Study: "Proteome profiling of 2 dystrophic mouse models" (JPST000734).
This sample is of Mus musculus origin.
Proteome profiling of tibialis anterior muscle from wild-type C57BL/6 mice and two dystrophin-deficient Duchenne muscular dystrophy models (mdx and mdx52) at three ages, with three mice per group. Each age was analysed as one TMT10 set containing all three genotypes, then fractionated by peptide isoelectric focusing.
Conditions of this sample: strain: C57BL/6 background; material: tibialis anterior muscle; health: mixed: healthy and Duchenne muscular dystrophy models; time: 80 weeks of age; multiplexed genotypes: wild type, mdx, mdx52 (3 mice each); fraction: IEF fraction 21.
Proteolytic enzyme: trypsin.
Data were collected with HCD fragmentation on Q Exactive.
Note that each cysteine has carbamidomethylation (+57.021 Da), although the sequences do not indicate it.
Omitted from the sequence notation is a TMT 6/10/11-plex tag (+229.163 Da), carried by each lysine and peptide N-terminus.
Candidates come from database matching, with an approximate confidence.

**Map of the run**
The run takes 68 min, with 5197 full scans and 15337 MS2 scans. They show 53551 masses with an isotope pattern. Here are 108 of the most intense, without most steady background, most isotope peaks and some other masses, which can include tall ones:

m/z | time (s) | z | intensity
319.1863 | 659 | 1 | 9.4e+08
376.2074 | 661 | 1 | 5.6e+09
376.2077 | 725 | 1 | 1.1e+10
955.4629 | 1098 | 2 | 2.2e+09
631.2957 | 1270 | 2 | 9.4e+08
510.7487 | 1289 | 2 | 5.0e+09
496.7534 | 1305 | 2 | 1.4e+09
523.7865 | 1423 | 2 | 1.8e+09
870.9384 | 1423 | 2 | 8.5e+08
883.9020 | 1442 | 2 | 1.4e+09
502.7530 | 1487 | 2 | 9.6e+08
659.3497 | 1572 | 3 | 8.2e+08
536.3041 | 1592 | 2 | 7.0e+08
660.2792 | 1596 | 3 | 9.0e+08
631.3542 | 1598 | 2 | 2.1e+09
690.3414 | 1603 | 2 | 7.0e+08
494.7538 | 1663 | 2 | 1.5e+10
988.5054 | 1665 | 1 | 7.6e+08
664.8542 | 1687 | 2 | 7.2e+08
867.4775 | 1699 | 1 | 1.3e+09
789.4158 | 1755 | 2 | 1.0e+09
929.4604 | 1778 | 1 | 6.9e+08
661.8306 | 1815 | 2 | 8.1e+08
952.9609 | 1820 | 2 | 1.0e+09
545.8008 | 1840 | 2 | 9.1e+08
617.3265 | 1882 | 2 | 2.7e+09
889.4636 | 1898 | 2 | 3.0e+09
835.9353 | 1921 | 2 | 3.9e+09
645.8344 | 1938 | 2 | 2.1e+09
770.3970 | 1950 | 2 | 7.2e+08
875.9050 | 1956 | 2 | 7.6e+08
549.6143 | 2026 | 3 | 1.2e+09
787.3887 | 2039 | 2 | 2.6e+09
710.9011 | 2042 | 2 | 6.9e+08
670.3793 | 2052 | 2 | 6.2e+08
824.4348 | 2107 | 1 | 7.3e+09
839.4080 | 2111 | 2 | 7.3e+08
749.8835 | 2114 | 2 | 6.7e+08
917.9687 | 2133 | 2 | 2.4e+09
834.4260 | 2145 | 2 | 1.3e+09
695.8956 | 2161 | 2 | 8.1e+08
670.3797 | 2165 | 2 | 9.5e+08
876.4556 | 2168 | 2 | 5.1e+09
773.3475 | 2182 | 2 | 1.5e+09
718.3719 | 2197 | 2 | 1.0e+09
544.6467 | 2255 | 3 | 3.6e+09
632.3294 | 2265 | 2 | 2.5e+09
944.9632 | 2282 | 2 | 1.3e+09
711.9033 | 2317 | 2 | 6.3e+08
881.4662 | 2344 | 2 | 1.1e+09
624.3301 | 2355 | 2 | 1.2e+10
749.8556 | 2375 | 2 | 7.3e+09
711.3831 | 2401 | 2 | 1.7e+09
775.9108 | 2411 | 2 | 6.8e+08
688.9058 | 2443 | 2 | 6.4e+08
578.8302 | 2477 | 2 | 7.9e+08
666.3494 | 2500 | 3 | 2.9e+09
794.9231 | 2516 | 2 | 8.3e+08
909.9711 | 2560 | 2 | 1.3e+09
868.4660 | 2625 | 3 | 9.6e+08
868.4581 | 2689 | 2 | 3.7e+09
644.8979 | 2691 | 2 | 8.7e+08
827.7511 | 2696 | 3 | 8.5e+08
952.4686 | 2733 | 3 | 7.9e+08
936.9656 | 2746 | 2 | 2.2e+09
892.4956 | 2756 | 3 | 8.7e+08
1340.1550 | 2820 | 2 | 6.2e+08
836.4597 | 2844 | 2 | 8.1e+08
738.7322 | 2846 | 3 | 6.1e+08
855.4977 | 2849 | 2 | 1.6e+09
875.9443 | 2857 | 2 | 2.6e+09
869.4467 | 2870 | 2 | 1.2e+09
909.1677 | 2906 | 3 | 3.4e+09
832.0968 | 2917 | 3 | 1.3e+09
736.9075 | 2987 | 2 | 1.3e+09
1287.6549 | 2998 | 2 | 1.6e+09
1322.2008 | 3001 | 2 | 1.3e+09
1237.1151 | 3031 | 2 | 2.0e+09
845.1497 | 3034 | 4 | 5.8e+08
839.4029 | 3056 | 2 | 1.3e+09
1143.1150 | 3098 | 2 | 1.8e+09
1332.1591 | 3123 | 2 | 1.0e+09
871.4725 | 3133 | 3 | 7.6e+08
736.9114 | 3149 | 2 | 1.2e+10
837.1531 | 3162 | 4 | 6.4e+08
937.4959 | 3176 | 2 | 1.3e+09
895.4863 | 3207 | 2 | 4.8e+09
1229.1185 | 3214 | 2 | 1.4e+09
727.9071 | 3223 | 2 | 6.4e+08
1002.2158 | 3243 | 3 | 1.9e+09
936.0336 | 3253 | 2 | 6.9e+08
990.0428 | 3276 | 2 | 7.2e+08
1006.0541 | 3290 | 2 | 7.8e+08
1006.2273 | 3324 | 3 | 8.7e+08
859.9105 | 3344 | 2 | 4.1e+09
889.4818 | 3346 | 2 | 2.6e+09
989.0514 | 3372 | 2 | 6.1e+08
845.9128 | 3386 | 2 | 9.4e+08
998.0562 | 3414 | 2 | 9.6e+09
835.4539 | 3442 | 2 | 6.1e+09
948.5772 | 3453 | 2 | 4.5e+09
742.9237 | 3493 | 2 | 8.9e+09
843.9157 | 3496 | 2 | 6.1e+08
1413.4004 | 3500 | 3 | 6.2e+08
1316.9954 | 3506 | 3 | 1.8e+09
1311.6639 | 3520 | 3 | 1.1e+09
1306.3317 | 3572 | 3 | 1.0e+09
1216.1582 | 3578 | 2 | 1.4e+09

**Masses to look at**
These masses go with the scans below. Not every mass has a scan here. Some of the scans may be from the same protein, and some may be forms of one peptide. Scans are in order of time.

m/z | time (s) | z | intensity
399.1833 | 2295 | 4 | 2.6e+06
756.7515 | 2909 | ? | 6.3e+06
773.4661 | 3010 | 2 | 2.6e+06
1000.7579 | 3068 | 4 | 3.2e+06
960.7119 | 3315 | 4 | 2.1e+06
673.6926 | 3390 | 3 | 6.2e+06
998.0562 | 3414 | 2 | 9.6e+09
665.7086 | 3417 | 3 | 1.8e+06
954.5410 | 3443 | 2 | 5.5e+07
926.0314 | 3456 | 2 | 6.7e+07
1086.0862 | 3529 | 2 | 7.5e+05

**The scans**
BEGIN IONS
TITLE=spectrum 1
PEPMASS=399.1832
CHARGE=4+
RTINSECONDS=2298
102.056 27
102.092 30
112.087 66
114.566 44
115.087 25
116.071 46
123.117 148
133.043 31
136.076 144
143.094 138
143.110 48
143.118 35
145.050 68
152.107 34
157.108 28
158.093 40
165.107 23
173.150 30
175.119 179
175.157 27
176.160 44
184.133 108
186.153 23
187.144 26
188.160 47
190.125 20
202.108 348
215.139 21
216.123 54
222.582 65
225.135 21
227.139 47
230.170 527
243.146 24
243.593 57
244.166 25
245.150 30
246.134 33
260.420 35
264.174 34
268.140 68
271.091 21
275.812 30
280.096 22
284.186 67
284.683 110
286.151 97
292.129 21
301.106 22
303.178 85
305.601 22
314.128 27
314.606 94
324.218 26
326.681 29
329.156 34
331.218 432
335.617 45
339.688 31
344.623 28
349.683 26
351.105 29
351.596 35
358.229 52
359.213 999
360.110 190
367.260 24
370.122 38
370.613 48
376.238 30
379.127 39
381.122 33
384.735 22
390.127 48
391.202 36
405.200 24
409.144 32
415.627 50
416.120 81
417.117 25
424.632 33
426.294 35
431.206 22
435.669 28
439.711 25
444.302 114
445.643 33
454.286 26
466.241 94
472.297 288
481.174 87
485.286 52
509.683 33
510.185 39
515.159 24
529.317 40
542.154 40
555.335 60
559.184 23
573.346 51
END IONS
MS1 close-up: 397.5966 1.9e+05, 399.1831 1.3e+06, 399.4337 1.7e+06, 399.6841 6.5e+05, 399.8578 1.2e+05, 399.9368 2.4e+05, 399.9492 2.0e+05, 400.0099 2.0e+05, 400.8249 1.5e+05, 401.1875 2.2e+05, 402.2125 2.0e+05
Fragment ions: 175.119 [y1], 303.178 [y2], 466.241 [y3], 390.127 [y5²⁺], 359.213 [b1], 472.297 [b2], 573.346 [b3], 157.108 [y1-H2O], 158.093 [y1-NH3], 286.151 [y2-NH3], 301.106 [y4-H2O²⁺], 381.122 [y5-H2O²⁺], 445.643 [y6-H2O²⁺], 454.286 [b2-H2O], 555.335 [b3-H2O], 331.218 [a1], 444.302 [a2], 102.056 [immonium E], 112.087 [immonium R-NH3], 133.043 [immonium C(cam)], 136.076 [immonium Y], 230.170 [tag ion]
Potential peptides:
1. ELTLECDYQR with a calcium ion in place of two protons (+37.947 Da) (unlocalised)	90%

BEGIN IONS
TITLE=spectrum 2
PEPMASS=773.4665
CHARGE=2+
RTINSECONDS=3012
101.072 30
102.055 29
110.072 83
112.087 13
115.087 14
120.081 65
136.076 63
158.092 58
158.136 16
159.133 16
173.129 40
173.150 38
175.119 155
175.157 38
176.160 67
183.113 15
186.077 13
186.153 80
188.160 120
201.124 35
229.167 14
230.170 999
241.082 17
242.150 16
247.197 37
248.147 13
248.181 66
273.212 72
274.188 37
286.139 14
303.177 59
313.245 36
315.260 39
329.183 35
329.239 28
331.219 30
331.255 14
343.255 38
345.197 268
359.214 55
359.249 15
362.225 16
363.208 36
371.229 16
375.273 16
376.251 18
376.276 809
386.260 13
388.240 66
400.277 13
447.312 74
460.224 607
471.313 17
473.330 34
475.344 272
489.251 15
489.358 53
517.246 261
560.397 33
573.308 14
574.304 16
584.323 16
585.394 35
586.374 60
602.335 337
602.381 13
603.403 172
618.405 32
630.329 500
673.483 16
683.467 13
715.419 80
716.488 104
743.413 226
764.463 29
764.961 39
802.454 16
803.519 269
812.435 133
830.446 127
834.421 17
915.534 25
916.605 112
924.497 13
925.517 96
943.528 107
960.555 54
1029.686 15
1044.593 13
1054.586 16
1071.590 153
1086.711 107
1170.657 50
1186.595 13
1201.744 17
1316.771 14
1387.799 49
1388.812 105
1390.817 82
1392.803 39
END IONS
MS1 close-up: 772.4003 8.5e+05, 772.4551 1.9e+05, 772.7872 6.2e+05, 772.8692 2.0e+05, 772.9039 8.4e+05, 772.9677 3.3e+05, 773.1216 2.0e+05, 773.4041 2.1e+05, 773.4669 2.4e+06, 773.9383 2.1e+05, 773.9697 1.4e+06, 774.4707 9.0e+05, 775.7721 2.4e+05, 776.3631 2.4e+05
Fragment ions: 376.276 [y1], 475.344 [y2], 603.403 [y3], 716.488 [y4], 803.519 [y5], 916.605 [y6], 1029.686 [y7], 1086.711 [y8], 1201.744 [y9], 345.197 [b1], 460.224 [b2], 517.246 [b3], 630.329 [b4], 743.413 [b5], 830.446 [b6], 943.528 [b7], 1071.590 [b8], 1170.657 [b9], 359.249 [y1-NH3], 585.394 [y3-H2O], 586.374 [y3-NH3], 812.435 [b6-H2O], 925.517 [b7-H2O], 489.251 [a3], 602.335 [a4], 715.419 [a5], 802.454 [a6], 915.534 [a7], 764.463 [precursor-H2O²⁺], 173.129 [int. IS-CO], 183.113 [int. IS-H2O], 201.124 [int. IS], 242.150 [int. LQ], 286.139 [int. DGL], 329.183 [int. SLQ], 371.229 [int. GLIS], 101.072 [immonium Q], 230.170 [tag ion], 764.961 [precursor-H2O²⁺ M+1]
Potential peptides:
1. DDGLISLQVK	99%

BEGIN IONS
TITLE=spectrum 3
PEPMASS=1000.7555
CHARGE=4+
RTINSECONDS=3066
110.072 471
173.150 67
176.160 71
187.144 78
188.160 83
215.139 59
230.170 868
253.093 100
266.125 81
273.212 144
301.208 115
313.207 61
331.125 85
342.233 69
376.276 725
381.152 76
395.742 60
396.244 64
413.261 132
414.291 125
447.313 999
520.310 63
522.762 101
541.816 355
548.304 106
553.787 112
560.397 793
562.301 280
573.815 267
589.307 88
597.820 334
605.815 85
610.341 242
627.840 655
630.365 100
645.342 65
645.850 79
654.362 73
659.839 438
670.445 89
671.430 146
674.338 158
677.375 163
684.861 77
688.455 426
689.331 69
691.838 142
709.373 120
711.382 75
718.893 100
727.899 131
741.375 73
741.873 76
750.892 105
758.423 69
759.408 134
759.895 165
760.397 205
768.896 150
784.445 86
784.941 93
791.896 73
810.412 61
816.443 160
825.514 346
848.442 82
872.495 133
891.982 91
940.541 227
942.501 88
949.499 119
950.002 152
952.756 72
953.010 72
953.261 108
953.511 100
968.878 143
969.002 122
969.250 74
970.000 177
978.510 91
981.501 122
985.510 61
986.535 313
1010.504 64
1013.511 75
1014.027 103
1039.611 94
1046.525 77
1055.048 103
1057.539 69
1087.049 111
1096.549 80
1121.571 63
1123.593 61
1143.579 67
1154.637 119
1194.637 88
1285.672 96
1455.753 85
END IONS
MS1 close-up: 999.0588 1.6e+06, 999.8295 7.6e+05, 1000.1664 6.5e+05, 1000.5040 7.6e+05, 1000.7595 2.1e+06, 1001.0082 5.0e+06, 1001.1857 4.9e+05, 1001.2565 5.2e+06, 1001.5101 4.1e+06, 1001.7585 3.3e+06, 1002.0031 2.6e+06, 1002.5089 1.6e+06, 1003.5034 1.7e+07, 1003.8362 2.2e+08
Fragment ions: 376.276 [y1], 447.313 [y2], 560.397 [y3], 688.455 [y4], 825.514 [y5], 413.261 [y5²⁺], 940.541 [y6], 1039.611 [y7], 520.310 [y7²⁺], 1154.637 [y8], 1285.672 [y9], 548.304 [b5²⁺], 605.815 [b6²⁺], 691.838 [b8²⁺], 741.375 [b9²⁺], 791.896 [b10²⁺], 848.442 [b11²⁺], 670.445 [y4-H2O], 671.430 [y4-NH3], 1455.753 [y11-CH4SO], 331.125 [int. TND], 381.152 [int. DHQ], 645.342 [int. DKDG], 110.072 [immonium H], 230.170 [tag ion], 741.873 [b9²⁺ M+1]
Potential peptides:
1. M(diox)MVDKDGDVTITNDGATILSM(ox)MDVDHQIAK	60%
2. MM(diox)VDKDGDVTITNDGATILSM(ox)MDVDHQIAK	20%
3. M(diox)MVDKDGDVTITNDGATILSMM(ox)DVDHQIAK	10%
Same sequence; the site is what is uncertain.

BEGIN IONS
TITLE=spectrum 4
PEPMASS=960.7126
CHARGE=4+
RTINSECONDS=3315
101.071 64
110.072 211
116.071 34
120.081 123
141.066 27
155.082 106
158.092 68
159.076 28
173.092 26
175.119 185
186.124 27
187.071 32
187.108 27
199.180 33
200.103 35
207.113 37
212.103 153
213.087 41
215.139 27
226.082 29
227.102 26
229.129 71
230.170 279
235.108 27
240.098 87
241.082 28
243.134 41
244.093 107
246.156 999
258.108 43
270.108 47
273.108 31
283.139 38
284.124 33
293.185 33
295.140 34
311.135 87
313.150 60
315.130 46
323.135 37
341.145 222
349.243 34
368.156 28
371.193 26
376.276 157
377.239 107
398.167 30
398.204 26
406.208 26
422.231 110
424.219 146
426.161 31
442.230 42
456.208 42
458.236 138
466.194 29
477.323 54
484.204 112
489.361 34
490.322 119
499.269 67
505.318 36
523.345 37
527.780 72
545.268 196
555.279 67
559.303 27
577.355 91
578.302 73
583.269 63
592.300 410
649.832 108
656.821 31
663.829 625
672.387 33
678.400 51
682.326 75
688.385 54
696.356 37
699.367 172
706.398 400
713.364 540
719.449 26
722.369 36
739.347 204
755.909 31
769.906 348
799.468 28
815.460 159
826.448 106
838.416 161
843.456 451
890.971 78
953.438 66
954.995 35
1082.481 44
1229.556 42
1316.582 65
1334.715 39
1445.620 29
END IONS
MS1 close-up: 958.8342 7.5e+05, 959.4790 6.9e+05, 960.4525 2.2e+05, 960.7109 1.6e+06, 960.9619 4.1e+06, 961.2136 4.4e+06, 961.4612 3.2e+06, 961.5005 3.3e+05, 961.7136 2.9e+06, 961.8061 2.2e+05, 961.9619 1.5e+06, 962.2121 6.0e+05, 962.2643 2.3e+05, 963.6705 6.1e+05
Fragment ions: 175.119 [y1], 246.156 [y2], 458.236 [y4], 545.268 [y5], 682.326 [y6], 739.347 [y7], 838.416 [y8], 953.438 [y9], 1082.481 [y10], 1229.556 [y11], 1316.582 [y12], 1445.620 [y13], 377.239 [b1], 490.322 [b2], 577.355 [b3], 706.398 [b4], 843.456 [b5], 422.231 [b5²⁺], 499.269 [b7²⁺], 527.780 [b8²⁺], 592.300 [b9²⁺], 663.829 [b10²⁺], 713.364 [b11²⁺], 769.906 [b12²⁺], 826.448 [b13²⁺], 890.971 [b14²⁺], 954.995 [b15²⁺], 158.092 [y1-NH3], 229.129 [y2-NH3], 688.385 [b4-H2O], 349.243 [a1], 678.400 [a4], 815.460 [a5], 155.082 [int. PG], 159.076 [int. GE-CO], 173.092 [int. AT], 187.071 [int. GE], 200.103 [int. QA], 207.113 [int. SF-CO], 212.103 [int. PGG], 213.087 [int. PD], 215.139 [int. E(me)V-CO], 226.082 [int. GGE-H2O], 235.108 [int. SF], 240.098 [int. EQ-H2O], 243.134 [int. E(me)V], 244.093 [int. GGE], 258.108 [int. EQ], 273.108 [int. EE(me)], 284.124 [int. PDA], 315.130 [int. AGAD], 341.145 [int. PGGE], 371.193 [int. LEQ], 442.230 [int. LEQA], 484.204 [int. PGGEE(me)], 583.269 [int. PGGEE(me)V], 101.071 [immonium Q], 110.072 [immonium H], 120.081 [immonium F], 230.170 [tag ion]
Potential peptides:
1. FLSEHPGGEE(me)VLLEQAGADATESFEDVGHSPDAR	85%
2. FLSEHPGGE(me)EVLLEQAGADATESFEDVGHSPDAR	5%
Same sequence; the site is what is uncertain.

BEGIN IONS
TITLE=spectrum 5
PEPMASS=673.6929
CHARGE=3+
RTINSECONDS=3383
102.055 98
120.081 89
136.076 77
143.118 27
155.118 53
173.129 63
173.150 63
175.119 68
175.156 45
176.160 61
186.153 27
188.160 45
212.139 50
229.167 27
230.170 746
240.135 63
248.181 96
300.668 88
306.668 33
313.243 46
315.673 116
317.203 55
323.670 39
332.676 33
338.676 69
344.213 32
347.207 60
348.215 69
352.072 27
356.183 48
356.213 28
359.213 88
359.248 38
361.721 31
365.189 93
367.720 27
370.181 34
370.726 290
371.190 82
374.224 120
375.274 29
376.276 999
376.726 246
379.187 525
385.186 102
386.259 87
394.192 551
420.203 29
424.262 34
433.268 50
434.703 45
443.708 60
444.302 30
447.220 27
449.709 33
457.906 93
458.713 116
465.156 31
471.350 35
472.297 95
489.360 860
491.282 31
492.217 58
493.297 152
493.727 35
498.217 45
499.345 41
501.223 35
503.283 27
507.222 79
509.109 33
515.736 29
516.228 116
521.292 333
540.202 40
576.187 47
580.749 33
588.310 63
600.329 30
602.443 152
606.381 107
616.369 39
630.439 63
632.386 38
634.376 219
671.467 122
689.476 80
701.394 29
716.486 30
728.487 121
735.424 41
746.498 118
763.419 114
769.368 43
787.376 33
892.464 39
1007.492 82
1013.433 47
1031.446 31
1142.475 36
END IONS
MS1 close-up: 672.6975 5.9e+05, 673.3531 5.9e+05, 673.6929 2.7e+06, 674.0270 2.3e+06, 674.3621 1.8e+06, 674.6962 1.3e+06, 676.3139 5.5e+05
Fragment ions: 376.276 [y1], 489.360 [y2], 602.443 [y3], 689.476 [y4], 746.498 [y5], 317.203 [b1], 374.224 [b2], 521.292 [b3], 634.376 [b4], 787.376 [b5], 1031.446 [b7], 359.248 [y1-NH3], 471.350 [y2-H2O], 671.467 [y4-H2O], 728.487 [y5-H2O], 356.213 [b2-H2O], 503.283 [b3-H2O], 616.369 [b4-H2O], 769.368 [b5-H2O], 1013.433 [b7-H2O], 1142.475 [b8-H2O], 493.297 [a3], 606.381 [a4], 102.055 [immonium E], 120.081 [immonium F], 230.170 [tag ion]
Potential peptides:
1. SGFIEEDELGSILK and an aluminium ion in place of three protons (+23.958 Da), position not fixed by the fragments	90%

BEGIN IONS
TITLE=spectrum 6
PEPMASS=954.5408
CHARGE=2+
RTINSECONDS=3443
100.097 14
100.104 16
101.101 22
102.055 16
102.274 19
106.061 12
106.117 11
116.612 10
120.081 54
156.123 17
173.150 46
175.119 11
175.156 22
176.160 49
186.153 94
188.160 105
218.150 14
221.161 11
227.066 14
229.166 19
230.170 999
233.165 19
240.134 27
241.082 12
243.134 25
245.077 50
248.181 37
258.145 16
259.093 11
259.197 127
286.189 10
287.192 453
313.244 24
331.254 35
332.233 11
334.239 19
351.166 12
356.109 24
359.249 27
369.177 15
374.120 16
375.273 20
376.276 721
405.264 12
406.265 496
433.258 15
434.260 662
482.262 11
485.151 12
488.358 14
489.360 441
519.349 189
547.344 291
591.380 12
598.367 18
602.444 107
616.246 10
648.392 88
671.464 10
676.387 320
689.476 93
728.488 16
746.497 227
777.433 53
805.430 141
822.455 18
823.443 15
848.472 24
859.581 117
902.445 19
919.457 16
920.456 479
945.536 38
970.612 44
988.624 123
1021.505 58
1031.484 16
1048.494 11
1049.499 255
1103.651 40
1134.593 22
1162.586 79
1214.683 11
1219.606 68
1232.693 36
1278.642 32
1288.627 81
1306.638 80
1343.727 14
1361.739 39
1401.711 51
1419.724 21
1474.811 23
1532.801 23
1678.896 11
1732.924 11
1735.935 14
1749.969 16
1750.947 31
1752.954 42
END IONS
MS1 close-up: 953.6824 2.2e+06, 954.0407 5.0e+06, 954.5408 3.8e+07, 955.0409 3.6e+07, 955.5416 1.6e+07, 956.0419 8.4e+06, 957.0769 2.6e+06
Relative to scan 5, the neutral mass is about 110.99 Da lighter. The peaks in common include scan 5's y1, y2, y3, y4 and y5. Shifted by that mass: that scan's b5 to 676.387 (b4 here), b7 to 920.456 (b6 here).
Fragment ions: 376.276 [y1], 489.360 [y2], 602.444 [y3], 689.476 [y4], 746.497 [y5], 859.581 [y6], 988.624 [y7], 1103.651 [y8], 1232.693 [y9], 1361.739 [y10], 1474.811 [y11], 287.192 [b1], 434.260 [b2], 547.344 [b3], 676.387 [b4], 805.430 [b5], 920.456 [b6], 1049.499 [b7], 1162.586 [b8], 1219.606 [b9], 1306.638 [b10], 1419.724 [b11], 1532.801 [b12], 359.249 [y1-NH3], 671.464 [y4-H2O], 728.488 [y5-H2O], 970.612 [y7-H2O], 1214.683 [y9-H2O], 1343.727 [y10-H2O], 902.445 [b6-H2O], 1031.484 [b7-H2O], 1288.627 [b10-H2O], 1401.711 [b11-H2O], 259.197 [a1], 406.265 [a2], 519.349 [a3], 648.392 [a4], 777.433 [a5], 1021.505 [a7], 1134.593 [a8], 1278.642 [a10], 945.536 [precursor-H2O²⁺], 227.066 [int. ED-H2O], 240.134 [int. LGS-H2O], 241.082 [int. EE-H2O], 243.134 [int. IE], 245.077 [int. ED], 258.145 [int. LGS], 259.093 [int. EE], 356.109 [int. EED-H2O], 374.120 [int. EED], 102.055 [immonium E], 120.081 [immonium F], 230.170 [tag ion]
Potential peptides:
1. GFIEEDELGSILK	99%

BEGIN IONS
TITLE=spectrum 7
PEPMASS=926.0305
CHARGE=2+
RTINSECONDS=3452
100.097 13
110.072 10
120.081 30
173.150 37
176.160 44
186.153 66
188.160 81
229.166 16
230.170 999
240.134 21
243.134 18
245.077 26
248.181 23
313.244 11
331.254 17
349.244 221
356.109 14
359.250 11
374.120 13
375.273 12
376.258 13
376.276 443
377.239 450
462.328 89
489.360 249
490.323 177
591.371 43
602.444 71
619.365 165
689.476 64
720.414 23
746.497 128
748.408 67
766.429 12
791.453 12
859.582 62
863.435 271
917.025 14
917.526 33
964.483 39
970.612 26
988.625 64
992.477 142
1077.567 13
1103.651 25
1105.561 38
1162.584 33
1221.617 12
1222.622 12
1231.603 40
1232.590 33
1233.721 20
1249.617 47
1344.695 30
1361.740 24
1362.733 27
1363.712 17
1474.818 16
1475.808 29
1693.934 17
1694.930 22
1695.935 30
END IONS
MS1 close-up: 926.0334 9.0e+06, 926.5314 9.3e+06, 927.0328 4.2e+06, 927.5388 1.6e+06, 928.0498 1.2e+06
Relative to scan 6, the neutral mass is about 57.02 Da lighter. Shared peaks include scan 6's y3, y4, y5, y6, y7, y8, y10 and y11. Shifted by that mass: that scan's b2 to 377.239 (b1 here), b3 to 490.323 (b2 here), b4 to 619.365 (b3 here), b5 to 748.408 (b4 here), b6 to 863.435 (b5 here).
Fragment ions: 376.276 [y1], 489.360 [y2], 602.444 [y3], 689.476 [y4], 746.497 [y5], 859.582 [y6], 988.625 [y7], 1103.651 [y8], 1361.740 [y10], 1474.818 [y11], 377.239 [b1], 490.323 [b2], 619.365 [b3], 748.408 [b4], 863.435 [b5], 992.477 [b6], 1105.561 [b7], 1162.584 [b8], 1249.617 [b9], 359.250 [y1-NH3], 970.612 [y7-H2O], 1231.603 [b9-H2O], 1344.695 [b10-H2O], 349.244 [a1], 462.328 [a2], 591.371 [a3], 720.414 [a4], 964.483 [a6], 1077.567 [a7], 1221.617 [a9], 917.025 [precursor-H2O²⁺], 243.134 [int. IE], 245.077 [int. ED], 356.109 [int. EED-H2O], 374.120 [int. EED], 120.081 [immonium F], 230.170 [tag ion], 1222.622 [a9 M+1], 1362.733 [y10 M+1]
Potential peptides:
1. FIEEDELGSILK	99%

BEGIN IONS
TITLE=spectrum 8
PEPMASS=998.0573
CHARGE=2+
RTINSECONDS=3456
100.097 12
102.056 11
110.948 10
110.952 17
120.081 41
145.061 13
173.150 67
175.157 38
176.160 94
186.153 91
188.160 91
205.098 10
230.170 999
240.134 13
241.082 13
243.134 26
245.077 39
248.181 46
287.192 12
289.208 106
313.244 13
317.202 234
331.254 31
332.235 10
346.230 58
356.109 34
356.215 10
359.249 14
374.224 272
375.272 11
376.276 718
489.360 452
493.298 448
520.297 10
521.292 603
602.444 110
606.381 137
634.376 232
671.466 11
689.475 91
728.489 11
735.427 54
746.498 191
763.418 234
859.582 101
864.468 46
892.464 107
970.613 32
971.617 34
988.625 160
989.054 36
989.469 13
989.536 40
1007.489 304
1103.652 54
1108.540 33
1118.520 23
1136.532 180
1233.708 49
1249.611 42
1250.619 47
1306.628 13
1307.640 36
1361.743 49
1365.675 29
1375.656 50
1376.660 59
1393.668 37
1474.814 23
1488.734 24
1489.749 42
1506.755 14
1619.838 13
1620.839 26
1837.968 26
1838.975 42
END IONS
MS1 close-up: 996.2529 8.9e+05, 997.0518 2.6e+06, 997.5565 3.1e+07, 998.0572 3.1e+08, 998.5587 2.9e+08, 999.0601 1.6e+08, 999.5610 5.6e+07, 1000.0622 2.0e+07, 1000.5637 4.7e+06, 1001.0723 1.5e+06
Against scan 5, this peptide measures about 23.96 Da lighter. The peaks in common include scan 5's b2, b3, b4, y1, y2, y3, y4 and y5. Moved by the same mass: that scan's b5 to 763.418, b7 to 1007.489.
Fragment ions: 376.276 [y1], 489.360 [y2], 602.444 [y3], 689.475 [y4], 746.498 [y5], 859.582 [y6], 988.625 [y7], 1103.652 [y8], 1361.743 [y10], 1474.814 [y11], 317.202 [b1], 374.224 [b2], 521.292 [b3], 634.376 [b4], 763.418 [b5], 892.464 [b6], 1007.489 [b7], 1136.532 [b8], 1249.611 [b9], 1306.628 [b10], 1393.668 [b11], 1506.755 [b12], 1619.838 [b13], 359.249 [y1-NH3], 671.466 [y4-H2O], 728.489 [y5-H2O], 970.613 [y7-H2O], 356.215 [b2-H2O], 1118.520 [b8-H2O], 1375.656 [b11-H2O], 1488.734 [b12-H2O], 289.208 [a1], 346.230 [a2], 493.298 [a3], 606.381 [a4], 735.427 [a5], 864.468 [a6], 1108.540 [a8], 1365.675 [a11], 989.054 [precursor-H2O²⁺], 989.536 [precursor-NH3²⁺], 145.061 [int. GS], 205.098 [int. GF], 243.134 [int. IE], 245.077 [int. ED], 102.056 [immonium E], 120.081 [immonium F], 230.170 [tag ion], 971.617 [y7-H2O M+1], 1250.619 [b9 M+1], 1376.660 [b11-H2O M+1], 1489.749 [b12-H2O M+1], 1620.839 [b13 M+1]
Potential peptides:
1. SGFIEEDELGSILK	99%

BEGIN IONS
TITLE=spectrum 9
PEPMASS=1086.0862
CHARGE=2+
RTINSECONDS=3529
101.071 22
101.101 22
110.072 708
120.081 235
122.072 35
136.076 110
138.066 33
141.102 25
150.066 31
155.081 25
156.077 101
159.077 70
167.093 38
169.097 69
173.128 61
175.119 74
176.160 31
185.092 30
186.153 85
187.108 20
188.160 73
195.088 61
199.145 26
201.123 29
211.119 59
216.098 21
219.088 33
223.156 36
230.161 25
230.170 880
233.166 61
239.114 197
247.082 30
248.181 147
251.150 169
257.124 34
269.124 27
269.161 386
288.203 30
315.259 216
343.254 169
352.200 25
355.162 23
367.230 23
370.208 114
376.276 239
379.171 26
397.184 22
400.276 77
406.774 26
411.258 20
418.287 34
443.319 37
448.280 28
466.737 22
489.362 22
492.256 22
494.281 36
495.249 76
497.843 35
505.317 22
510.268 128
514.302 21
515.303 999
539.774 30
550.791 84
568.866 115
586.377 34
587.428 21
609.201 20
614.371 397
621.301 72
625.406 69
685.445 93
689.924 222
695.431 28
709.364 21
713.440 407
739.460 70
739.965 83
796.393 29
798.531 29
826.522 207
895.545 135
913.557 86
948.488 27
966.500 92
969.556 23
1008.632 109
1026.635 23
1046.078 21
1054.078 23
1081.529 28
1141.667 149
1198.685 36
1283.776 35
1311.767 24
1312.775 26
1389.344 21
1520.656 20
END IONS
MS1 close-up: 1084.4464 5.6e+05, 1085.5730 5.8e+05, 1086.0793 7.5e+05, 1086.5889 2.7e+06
Fragment ions: 269.161 [y2], 370.208 [y3], 343.254 [b1], 400.276 [b2], 515.303 [b3], 614.371 [b4], 713.440 [b5], 826.522 [b6], 913.557 [b7], 1026.635 [b8], 1141.667 [b9], 1198.685 [b10], 1311.767 [b11], 251.150 [y2-H2O], 352.200 [y3-H2O], 510.268 [y5-CH4SO], 709.364 [y7-CH4SO], 796.393 [y8-CH4SO], 966.500 [y10-CH4SO], 1081.529 [y11-CH4SO], 621.301 [y12-NH3²⁺], 695.431 [b5-H2O], 895.545 [b7-H2O], 1008.632 [b8-H2O], 315.259 [a1], 586.377 [a4], 685.445 [a5], 798.531 [a6], 1283.776 [a11], 1054.078 [precursor-CH4SO²⁺], 159.077 [int. SA], 173.128 [int. LS-CO], 199.145 [int. VV], 201.123 [int. LS], 211.119 [int. TH-CO], 239.114 [int. TH], 257.124 [int. AQG], 101.071 [immonium Q], 110.072 [immonium H], 230.170 [tag ion], 1312.775 [b11 M+1]
Potential peptides:
1. IGDVVLSIDGISAQGM(ox)THL	99%

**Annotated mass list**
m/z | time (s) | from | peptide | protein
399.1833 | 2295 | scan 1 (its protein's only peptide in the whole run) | ELTLECDYQR and a calcium ion in place of two protons (+37.947 Da), position not fixed by the fragments | Coq8a (rests on one peptide)
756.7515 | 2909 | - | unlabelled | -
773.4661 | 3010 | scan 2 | DDGLISLQVK | Pkm
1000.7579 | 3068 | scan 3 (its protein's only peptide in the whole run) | M(diox)MVDKDGDVTITNDGATILSM(ox)MDVDHQIAK (site uncertain) | Cct5 (rests on one peptide)
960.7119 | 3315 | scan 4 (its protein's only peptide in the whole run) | FLSEHPGGEE(me)VLLEQAGADATESFEDVGHSPDAR (site uncertain) | Cyb5b (rests on one peptide)
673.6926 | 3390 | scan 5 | SGFIEEDELGSILK + an aluminium ion in place of three protons (+23.958 Da) (site open) | Pvalb
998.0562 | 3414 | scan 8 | SGFIEEDELGSILK | Pvalb
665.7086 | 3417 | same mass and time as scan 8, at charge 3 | SGFIEEDELGSILK | Pvalb
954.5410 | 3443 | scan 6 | GFIEEDELGSILK | Pvalb
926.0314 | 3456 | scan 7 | FIEEDELGSILK | Pvalb
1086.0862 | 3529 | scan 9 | IGDVVLSIDGISAQGM(ox)THL | Pdlim5

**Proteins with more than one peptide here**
- Scans 5, 6, 7 and 8: 3 peptides of Parvalbumin alpha (Pvalb, P32848). These scans cover residues 56-69 of its 110 residues.